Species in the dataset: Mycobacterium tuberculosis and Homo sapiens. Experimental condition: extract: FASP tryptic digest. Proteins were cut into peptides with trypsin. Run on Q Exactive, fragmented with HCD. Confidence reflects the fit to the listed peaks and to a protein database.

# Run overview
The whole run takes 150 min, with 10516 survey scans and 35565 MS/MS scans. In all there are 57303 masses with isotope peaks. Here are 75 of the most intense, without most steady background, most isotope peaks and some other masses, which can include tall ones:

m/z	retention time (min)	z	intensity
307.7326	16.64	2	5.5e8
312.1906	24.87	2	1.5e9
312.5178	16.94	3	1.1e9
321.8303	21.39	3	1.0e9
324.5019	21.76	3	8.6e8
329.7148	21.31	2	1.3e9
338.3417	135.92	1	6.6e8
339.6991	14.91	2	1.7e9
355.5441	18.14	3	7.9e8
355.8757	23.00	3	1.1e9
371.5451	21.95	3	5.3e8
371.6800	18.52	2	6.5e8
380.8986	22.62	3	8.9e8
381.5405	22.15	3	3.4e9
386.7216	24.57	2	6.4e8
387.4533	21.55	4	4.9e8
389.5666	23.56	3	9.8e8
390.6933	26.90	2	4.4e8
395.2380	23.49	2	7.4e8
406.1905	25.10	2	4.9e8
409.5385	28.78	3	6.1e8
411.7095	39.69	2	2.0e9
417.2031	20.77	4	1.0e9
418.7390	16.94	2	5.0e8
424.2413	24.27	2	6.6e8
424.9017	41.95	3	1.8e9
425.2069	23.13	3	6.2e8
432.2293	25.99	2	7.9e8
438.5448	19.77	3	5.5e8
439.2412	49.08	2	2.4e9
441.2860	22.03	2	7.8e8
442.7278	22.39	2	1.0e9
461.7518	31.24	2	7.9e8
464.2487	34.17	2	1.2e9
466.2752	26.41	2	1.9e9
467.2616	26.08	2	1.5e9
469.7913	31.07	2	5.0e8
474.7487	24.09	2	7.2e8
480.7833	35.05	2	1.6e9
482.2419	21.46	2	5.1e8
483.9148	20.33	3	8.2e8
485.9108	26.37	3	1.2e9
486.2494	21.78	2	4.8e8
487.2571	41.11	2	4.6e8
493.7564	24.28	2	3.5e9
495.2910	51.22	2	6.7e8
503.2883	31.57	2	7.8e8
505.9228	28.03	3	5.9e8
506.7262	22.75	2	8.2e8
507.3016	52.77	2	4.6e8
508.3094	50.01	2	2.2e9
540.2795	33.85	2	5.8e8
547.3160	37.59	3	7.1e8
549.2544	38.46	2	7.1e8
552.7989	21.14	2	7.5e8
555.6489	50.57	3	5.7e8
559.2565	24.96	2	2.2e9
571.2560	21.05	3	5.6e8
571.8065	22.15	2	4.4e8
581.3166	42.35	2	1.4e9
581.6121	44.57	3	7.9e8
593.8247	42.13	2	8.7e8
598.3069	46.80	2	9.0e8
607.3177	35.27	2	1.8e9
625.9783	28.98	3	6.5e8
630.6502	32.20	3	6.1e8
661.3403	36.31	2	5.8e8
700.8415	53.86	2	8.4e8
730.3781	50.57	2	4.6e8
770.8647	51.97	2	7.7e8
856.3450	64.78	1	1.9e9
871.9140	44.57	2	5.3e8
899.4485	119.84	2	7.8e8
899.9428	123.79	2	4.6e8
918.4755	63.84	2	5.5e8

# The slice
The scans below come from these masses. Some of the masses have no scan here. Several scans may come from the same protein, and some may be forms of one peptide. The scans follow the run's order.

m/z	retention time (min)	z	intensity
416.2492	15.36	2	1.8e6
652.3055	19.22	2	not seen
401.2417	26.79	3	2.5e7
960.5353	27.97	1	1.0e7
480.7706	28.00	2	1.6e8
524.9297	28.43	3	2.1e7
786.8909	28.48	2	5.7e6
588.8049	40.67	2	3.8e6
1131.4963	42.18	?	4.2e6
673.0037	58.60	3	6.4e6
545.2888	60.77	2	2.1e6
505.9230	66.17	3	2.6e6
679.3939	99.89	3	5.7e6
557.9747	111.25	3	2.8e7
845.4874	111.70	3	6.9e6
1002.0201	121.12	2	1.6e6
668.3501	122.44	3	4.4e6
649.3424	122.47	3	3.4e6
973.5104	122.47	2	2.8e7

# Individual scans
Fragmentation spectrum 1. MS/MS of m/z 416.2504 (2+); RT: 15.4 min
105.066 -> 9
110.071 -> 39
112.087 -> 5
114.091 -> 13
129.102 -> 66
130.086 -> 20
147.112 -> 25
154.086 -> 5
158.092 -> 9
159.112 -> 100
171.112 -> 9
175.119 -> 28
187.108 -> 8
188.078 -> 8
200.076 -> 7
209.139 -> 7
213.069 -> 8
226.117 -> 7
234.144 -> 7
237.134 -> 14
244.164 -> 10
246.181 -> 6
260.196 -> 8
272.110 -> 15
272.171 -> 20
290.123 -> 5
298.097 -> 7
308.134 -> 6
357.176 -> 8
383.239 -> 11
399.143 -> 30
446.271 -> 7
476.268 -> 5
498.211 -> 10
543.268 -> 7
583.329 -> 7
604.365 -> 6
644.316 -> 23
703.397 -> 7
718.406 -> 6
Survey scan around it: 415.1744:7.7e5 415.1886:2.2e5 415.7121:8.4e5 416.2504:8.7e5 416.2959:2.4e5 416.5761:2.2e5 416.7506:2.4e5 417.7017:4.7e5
What it could be:
  LNKSELK: 90%
Assignments:
y1	147.112
y2	260.196
y4	476.268
y5	604.365
y6	718.406
y1-18	129.102
y1-17	130.086

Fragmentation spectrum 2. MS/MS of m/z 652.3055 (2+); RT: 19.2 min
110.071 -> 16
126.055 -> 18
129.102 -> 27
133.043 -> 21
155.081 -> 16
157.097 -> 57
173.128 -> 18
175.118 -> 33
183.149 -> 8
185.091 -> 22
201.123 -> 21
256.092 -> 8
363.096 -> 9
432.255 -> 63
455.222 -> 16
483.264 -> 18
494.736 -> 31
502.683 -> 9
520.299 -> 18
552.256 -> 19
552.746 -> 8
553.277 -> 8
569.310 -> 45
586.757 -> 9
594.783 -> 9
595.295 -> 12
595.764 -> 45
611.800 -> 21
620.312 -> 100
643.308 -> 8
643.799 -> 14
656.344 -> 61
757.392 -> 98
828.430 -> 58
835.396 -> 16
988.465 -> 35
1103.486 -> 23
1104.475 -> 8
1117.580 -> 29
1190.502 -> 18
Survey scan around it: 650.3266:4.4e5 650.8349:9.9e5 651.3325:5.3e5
What it could be:
  LSDC[+57.0215]ATSHGSLR: 99%
Assignments:
y1	175.118
y4	432.255
y5	569.310
y6	656.344
y7	757.392
y8	828.430
y9	988.465
y9(2+)	494.736
y10	1103.486
y11(2+)	595.764
b2	201.123
y11-18(2+)	586.757
a2	173.128
SDC[+57.0215] internal	363.096
immonium H	110.071
immonium C(cam)	133.043

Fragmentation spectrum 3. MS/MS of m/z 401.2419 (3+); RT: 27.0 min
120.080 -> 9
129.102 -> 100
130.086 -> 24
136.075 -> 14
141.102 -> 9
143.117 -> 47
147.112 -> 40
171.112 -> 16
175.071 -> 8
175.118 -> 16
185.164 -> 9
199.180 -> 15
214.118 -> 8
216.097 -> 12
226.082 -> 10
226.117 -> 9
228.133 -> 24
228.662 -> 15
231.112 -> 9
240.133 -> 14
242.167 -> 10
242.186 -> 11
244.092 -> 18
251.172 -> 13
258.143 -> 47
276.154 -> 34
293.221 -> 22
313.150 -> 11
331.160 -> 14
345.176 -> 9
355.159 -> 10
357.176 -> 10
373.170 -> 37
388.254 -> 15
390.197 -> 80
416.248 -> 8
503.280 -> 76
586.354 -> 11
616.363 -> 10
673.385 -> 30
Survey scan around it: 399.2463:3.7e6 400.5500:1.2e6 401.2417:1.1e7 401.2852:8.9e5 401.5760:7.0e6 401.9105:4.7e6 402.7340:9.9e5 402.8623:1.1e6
What it could be:
  LKSSIGLINEK: 99%
Assignments:
y1	147.112
y2	276.154
y3	390.197
y4	503.280
y5	616.363
y6	673.385
b2	242.186
b4	416.248
b6	586.354
y1-18	129.102
y1-17	130.086
y2-18	258.143
y3-17	373.170
a4	388.254
IG-28 internal	143.117
IG internal	171.112
SS internal	175.071
NE-28 internal	216.097
NE-18 internal	226.082
IN internal	228.133
NE internal	244.092
SSIG internal	345.176
INE internal	357.176

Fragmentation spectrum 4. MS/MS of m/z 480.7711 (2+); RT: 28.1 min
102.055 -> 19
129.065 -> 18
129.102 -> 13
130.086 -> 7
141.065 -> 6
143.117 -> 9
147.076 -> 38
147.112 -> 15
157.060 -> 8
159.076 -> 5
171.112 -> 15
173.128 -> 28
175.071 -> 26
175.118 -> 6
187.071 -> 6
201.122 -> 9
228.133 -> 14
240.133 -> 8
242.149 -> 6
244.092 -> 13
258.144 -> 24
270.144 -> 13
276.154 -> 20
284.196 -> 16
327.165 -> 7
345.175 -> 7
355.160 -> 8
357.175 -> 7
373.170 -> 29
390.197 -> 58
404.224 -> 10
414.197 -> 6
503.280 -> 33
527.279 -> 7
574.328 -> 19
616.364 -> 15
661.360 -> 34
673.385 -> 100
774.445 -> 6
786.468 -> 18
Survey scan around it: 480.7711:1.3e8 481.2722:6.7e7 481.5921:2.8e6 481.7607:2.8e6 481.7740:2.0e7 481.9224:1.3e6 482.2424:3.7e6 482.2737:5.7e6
Against scan 3, this peptide measures about 241.18 Da lighter. Shared peaks include scan 3's y1, y2, y3, y4, y5 and y6. Shifted by that mass: that scan's b4 to 175.071 (b2 here), b6 to 345.175 (b4 here).
What it could be:
  SSIGLINEK: 99%
Assignments:
y1	147.112
y2	276.154
y3	390.197
y4	503.280
y5	616.364
y6	673.385
y7	786.468
b2	175.071
b4	345.175
y1-18	129.102
y1-17	130.086
y2-18	258.144
y3-17	373.170
b2-18	157.060
b3-18	270.144
b4-18	327.165
a2	147.076
IG-28 internal	143.117
IG internal	171.112
SI-28 internal	173.128
SI internal	201.122
IN internal	228.133
NE internal	244.092
IGL internal	284.196
INE internal	357.175
immonium E	102.055

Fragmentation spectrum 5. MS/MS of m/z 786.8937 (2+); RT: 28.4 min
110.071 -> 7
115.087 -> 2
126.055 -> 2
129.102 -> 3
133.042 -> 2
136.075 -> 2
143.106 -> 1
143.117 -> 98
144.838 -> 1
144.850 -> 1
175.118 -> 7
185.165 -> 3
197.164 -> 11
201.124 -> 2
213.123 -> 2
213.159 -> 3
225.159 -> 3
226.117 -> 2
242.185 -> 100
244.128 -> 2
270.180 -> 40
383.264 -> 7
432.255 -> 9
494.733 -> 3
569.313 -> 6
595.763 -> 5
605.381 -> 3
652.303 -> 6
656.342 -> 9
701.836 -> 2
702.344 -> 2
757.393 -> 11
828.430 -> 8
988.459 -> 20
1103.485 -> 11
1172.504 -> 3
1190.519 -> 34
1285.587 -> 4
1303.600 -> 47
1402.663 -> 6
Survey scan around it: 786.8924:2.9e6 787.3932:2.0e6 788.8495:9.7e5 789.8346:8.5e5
Relative to scan 2, this peptide measures about 269.18 Da heavier. The peaks in common include scan 2's y5, y6, y7, y8, y9, y9(2+), y10 and y11(2+).
What it could be:
  [+57.0215]-LVLSDC[+57.0215]ATSHGSLR: 75%
Assignments:
y1	175.118
y4	432.255
y5	569.313
y6	656.342
y7	757.393
y8	828.430
y9	988.459
y9(2+)	494.733
y10	1103.485
y11	1190.519
y11(2+)	595.763
y12	1303.600
y12(2+)	652.303
y13	1402.663
y13(2+)	701.836
b2	270.180
b3	383.264
b12	1285.587
y11-18	1172.504
a1	143.117
a2	242.185
VL-28 internal	185.165
LS internal	201.124
VL internal	213.159
immonium H	110.071
immonium C(cam)	133.042

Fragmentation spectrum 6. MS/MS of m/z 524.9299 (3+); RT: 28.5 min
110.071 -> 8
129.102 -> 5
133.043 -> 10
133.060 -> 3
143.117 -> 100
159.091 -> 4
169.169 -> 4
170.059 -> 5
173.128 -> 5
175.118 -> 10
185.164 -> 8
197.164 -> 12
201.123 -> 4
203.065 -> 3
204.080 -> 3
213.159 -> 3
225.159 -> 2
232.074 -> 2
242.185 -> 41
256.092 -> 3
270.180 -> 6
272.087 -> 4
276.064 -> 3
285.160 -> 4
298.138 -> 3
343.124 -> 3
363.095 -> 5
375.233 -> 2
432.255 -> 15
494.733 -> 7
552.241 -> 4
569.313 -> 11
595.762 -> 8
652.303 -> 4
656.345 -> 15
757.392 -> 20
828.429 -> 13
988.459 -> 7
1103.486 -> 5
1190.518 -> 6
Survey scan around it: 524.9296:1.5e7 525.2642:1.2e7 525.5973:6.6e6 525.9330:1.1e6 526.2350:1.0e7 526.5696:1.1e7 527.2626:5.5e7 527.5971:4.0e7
What it could be: no peptide assigned

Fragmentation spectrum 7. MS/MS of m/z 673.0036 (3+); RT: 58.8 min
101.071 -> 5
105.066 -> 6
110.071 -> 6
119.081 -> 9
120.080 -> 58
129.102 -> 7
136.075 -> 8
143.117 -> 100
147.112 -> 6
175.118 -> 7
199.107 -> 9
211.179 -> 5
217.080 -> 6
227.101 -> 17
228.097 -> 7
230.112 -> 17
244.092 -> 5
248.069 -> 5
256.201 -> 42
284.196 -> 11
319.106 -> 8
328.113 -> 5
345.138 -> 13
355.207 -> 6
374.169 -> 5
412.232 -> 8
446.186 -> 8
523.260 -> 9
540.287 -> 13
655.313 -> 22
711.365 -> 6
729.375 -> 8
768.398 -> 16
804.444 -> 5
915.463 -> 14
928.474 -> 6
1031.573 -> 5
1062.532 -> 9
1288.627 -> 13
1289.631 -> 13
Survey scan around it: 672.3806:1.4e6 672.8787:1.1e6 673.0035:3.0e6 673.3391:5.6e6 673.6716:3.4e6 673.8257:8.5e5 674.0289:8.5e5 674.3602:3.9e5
What it could be:
  [+57.0215]-ILTQDTPEFFIDQGHAK: 70%
Assignments:
y1	147.112
y3	355.207
y4	412.232
y5	540.287
y6	655.313
y7	768.398
y8	915.463
y9	1062.532
y11	1288.627
b2	284.196
b6	729.375
y1-18	129.102
y5-17	523.260
b6-18	711.365
a1	143.117
a2	256.201
TP internal	199.107
DT internal	217.080
PE internal	227.101
TQ internal	230.112
QD internal	244.092
TQD internal	345.138
PEF internal	374.169
TQDT internal	446.186
immonium Q	101.071
immonium H	110.071
immonium F	120.080
y11 13C	1289.631

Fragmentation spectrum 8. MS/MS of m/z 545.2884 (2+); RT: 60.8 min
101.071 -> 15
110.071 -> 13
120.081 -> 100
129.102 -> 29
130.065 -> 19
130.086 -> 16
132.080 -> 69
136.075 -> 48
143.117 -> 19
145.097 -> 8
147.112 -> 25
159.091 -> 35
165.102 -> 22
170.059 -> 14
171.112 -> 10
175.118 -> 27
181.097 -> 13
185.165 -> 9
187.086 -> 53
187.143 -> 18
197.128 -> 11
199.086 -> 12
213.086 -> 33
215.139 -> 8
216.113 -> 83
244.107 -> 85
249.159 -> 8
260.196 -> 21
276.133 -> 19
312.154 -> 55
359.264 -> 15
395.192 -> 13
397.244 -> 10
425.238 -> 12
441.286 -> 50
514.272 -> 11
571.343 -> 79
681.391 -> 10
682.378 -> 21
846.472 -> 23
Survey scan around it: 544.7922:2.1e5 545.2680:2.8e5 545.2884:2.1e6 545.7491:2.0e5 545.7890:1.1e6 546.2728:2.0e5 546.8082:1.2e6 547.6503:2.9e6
What it could be:
  GWFQPDVLK: 99%
Assignments:
y1	147.112
y2	260.196
y3	359.264
y5	571.343
y7	846.472
b2	244.107
y1-18	129.102
y1-17	130.086
y6-18	681.391
y6-17	682.378
a2	216.113
PD internal	213.086
FQ internal	276.133
PDV internal	312.154
PDVL internal	425.238
immonium Q	101.071
immonium F	120.081
immonium W	159.091

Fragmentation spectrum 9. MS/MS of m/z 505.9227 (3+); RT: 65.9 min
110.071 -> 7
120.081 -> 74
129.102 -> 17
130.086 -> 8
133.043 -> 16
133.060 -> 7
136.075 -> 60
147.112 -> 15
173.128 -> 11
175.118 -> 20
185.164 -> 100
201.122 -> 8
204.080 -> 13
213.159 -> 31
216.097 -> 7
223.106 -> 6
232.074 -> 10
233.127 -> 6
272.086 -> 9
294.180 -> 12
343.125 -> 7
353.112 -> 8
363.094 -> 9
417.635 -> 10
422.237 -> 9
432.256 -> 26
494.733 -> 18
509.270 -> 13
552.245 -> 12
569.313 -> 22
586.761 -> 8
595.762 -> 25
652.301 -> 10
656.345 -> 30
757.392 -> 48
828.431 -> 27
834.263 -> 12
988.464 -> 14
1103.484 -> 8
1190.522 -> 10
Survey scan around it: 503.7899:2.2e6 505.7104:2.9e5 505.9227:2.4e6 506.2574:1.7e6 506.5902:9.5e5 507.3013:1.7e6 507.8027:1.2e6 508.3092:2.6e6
Relative to scan 2, this peptide measures about 212.15 Da heavier. Shared peaks include that scan's y5, y6, y7, y8, y9, y9(2+), y10 and y11(2+).
What it could be:
  LVLSDC[+57.0215]ATSHGSLR: 99%
Assignments:
y1	175.118
y4	432.256
y5	569.313
y6	656.345
y7	757.392
y8	828.431
y9	988.464
y9(2+)	494.733
y10	1103.484
y10(2+)	552.245
y11	1190.522
y11(2+)	595.762
y12(2+)	652.301
b2	213.159
y11-18(2+)	586.761
a2	185.164
LS-28 internal	173.128
LS internal	201.122
C[+57.0215]A-28 internal	204.080
C[+57.0215]A internal	232.074
SDC[+57.0215] internal	363.094
immonium H	110.071
immonium C(cam)	133.043

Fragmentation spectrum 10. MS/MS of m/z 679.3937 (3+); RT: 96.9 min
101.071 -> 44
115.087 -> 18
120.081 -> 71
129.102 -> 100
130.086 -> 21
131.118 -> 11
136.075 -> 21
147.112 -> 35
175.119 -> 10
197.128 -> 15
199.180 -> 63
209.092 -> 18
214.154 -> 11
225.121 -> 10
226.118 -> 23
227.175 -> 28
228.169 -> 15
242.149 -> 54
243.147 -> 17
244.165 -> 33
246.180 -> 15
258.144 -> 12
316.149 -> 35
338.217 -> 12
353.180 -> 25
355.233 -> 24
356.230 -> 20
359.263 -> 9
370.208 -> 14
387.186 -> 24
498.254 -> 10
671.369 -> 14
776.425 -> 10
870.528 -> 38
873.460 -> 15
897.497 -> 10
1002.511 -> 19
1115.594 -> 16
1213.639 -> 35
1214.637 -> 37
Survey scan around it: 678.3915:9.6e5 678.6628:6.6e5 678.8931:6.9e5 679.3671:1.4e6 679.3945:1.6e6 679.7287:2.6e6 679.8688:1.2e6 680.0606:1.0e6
What it could be:
  ILQLQVKPSANDQELLVK: 90%
Assignments:
y1	147.112
y2	246.180
y3	359.263
y11	1213.639
y12(2+)	671.369
b2	227.175
b3	355.233
y1-18	129.102
y1-17	130.086
y2-18	228.169
y14-17(2+)	776.425
a2	199.180
QVK internal	356.230
QLQ internal	370.208
immonium Q	101.071
y11 13C	1214.637

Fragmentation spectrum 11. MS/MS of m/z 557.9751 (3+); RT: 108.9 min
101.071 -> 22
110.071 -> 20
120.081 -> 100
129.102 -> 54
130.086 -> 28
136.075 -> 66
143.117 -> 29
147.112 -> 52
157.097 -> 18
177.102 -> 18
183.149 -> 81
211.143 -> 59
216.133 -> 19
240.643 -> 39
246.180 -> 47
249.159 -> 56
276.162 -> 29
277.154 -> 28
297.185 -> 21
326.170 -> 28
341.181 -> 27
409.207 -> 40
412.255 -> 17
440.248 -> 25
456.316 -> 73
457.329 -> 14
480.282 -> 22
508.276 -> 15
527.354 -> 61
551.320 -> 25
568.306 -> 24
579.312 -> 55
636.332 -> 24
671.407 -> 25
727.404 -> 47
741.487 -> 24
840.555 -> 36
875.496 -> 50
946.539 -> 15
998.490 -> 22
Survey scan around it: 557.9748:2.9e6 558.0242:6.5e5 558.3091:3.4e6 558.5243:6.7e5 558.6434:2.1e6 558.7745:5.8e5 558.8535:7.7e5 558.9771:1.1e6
What it could be:
  IPLDM[+57.0215]VAGFNTPLVK: 15%
  IPLD[+57.0215]MVAGFNTPLVK: 15%
The fragments leave the site open.
Assignments (top candidate):
y1	147.112
y2	246.180
y4	456.316
y6	671.407
y8	875.496
y9	946.539
b2	211.143
y1-18	129.102
y1-17	130.086
a2	183.149
PLD internal	326.170
immonium F	120.081

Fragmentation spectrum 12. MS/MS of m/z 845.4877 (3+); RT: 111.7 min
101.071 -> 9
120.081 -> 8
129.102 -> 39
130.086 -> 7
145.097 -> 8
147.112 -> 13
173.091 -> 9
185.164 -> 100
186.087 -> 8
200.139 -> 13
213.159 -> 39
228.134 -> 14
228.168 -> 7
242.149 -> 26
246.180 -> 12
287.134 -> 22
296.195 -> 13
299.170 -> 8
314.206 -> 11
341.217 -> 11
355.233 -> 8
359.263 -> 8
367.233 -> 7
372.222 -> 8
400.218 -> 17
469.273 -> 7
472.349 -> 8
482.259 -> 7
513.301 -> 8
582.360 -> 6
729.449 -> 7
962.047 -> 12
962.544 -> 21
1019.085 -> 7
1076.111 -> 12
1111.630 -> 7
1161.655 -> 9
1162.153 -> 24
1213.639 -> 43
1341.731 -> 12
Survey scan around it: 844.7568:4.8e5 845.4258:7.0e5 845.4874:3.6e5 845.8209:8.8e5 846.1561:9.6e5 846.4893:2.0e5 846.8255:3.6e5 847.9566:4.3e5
Relative to scan 10, this peptide measures about 498.28 Da heavier. The peaks in common include that scan's y1, y2, y3 and y11.
What it could be:
  VITANILQLQVKPSANDQELLVK: 90%
Assignments:
y1	147.112
y2	246.180
y3	359.263
y4	472.349
y6	729.449
y11	1213.639
y12	1341.731
y17(2+)	962.047
y21(2+)	1161.655
b2	213.159
b3	314.206
y1-18	129.102
y1-17	130.086
y2-18	228.168
b3-18	296.195
b4-18	367.233
b5-17	482.259
a2	185.164
TA-28 internal	145.097
TA internal	173.091
AN internal	186.087
NI-28 internal	200.139
NI internal	228.134
LQ internal	242.149
TAN internal	287.134
ANI internal	299.170
NIL internal	341.217
ILQ internal	355.233
ITAN internal	400.218
NILQ internal	469.273
immonium Q	101.071
y17(2+) 13C	962.544
y21(2+) 13C	1162.153

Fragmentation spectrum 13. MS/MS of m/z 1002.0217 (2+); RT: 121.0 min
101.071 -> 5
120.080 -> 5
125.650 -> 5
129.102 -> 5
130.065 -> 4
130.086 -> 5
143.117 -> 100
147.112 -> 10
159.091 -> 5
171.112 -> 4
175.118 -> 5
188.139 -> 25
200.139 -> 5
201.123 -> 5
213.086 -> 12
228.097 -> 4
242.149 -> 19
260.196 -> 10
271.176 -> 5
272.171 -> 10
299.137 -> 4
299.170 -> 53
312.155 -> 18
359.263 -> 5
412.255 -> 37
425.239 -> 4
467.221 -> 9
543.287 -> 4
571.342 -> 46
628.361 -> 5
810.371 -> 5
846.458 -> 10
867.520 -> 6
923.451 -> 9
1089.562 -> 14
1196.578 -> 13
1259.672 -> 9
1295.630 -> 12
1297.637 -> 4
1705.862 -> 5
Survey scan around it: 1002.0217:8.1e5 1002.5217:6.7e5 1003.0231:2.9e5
Compared with scan 8, this peptide measures about 913.47 Da heavier. Recurring here: that scan's y1, y2, y3, y5 and y7.
What it could be:
  [+57.0215]-IQLMNSGIGWFQPDVLK: 90%
Assignments:
y1	147.112
y2	260.196
y3	359.263
y5	571.342
y7	846.458
y9	1089.562
y11	1259.672
b1	171.112
b2	299.170
b3	412.255
b4	543.287
y1-18	129.102
y1-17	130.086
a1	143.117
a2	271.176
PD internal	213.086
QL internal	242.149
PDV internal	312.155
PDVL internal	425.239
immonium Q	101.071
immonium F	120.080
immonium W	159.091

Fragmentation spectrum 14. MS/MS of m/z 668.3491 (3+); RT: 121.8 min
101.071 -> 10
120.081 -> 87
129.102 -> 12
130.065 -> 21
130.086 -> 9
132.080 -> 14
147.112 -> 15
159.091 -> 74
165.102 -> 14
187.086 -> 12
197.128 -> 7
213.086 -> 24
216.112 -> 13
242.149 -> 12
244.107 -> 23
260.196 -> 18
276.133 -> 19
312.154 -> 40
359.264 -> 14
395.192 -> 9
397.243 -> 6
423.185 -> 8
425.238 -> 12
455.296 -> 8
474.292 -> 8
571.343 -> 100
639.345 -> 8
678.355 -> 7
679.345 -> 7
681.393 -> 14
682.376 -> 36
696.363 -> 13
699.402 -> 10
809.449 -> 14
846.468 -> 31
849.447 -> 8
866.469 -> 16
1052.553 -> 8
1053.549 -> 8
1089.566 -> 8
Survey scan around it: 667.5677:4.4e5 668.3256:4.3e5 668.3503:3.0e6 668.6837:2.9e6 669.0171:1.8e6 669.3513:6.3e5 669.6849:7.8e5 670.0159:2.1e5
What it could be:
  IQLM[+57.0215]NSGIGWFQPDVLK: 45%
Assignments:
y1	147.112
y2	260.196
y3	359.264
y4	474.292
y5	571.343
y6	699.402
y7	846.468
y9	1089.566
b2	242.149
y1-18	129.102
y1-17	130.086
y6-18	681.393
y6-17	682.376
PD internal	213.086
GW-28 internal	216.112
GW internal	244.107
FQ internal	276.133
PDV internal	312.154
PDVL internal	425.238
immonium Q	101.071
immonium F	120.081
immonium W	159.091

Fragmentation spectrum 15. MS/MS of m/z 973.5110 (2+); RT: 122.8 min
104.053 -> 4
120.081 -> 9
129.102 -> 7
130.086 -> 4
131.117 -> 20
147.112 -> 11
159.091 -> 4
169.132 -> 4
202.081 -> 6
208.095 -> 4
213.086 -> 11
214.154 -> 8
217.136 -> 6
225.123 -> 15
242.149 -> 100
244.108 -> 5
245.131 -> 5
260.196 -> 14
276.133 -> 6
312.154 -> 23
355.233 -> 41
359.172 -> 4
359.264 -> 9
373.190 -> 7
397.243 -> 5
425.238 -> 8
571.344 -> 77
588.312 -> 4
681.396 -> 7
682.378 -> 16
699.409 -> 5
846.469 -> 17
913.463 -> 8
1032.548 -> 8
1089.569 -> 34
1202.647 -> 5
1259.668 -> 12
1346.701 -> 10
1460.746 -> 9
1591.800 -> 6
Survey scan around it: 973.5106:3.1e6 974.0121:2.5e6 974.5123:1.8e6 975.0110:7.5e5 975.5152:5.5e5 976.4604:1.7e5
Relative to scan 13, this peptide measures about 57.02 Da lighter. Recurring here: that scan's y1, y2, y3, y5, y7, y9 and y11. Shifted by that mass: that scan's b2 to 242.149, b3 to 355.233.
What it could be:
  IQLMNSGIGWFQPDVLK: 99%
Assignments:
y1	147.112
y2	260.196
y3	359.264
y5	571.344
y7	846.469
y8	1032.548
y9	1089.569
y10	1202.647
y11	1259.668
y12	1346.701
y13	1460.746
y14	1591.800
b2	242.149
b3	355.233
y1-18	129.102
y1-17	130.086
y6-18	681.396
y6-17	682.378
b2-17	225.123
a2	214.154
NS internal	202.081
PD internal	213.086
LM-28 internal	217.136
GW internal	244.108
LM internal	245.131
FQ internal	276.133
PDV internal	312.154
LMN internal	359.172
QLM internal	373.190
PDVL internal	425.238
immonium M	104.053
immonium F	120.081
immonium W	159.091

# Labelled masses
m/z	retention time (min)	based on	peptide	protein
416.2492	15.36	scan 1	LNKSELK	-
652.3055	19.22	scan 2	LSDC[+57.0215]ATSHGSLR	BPIFB1
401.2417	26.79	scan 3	LKSSIGLINEK	BPIFB1
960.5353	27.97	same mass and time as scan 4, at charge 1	SSIGLINEK	BPIFB1
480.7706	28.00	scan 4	SSIGLINEK	BPIFB1
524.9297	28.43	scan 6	no label	-
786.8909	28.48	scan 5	[+57.0215]-LVLSDC[+57.0215]ATSHGSLR (uncertain)	BPIFB1, if the peptide is right
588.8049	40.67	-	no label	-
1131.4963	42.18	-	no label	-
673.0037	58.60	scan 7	[+57.0215]-ILTQDTPEFFIDQGHAK (uncertain)	BPIFB1, if the peptide is right
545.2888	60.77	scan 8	GWFQPDVLK	BPIFB1
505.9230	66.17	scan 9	LVLSDC[+57.0215]ATSHGSLR	BPIFB1
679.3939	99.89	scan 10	ILQLQVKPSANDQELLVK	BPIFB1
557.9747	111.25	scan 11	IPLDM[+57.0215]VAGFNTPLVK (only a guess)	BPIFB1, if the peptide is right
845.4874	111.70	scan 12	VITANILQLQVKPSANDQELLVK	BPIFB1
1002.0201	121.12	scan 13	[+57.0215]-IQLMNSGIGWFQPDVLK	BPIFB1
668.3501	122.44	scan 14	IQLM[+57.0215]NSGIGWFQPDVLK (only a guess)	BPIFB1, if the peptide is right
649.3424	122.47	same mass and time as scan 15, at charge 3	IQLMNSGIGWFQPDVLK	BPIFB1
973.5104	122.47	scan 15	IQLMNSGIGWFQPDVLK	BPIFB1

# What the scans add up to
- Scans 2, 3, 4, 8, 9, 10, 12, 13 and 15: 8 peptides of BPI fold-containing family B member 1 (BPIFB1, Q8TDL5). These scans cover residues 89-111, 153-166, 317-327 and 407-423 of its 484 residues. Scans 5, 7, 11 and 14 may belong here too.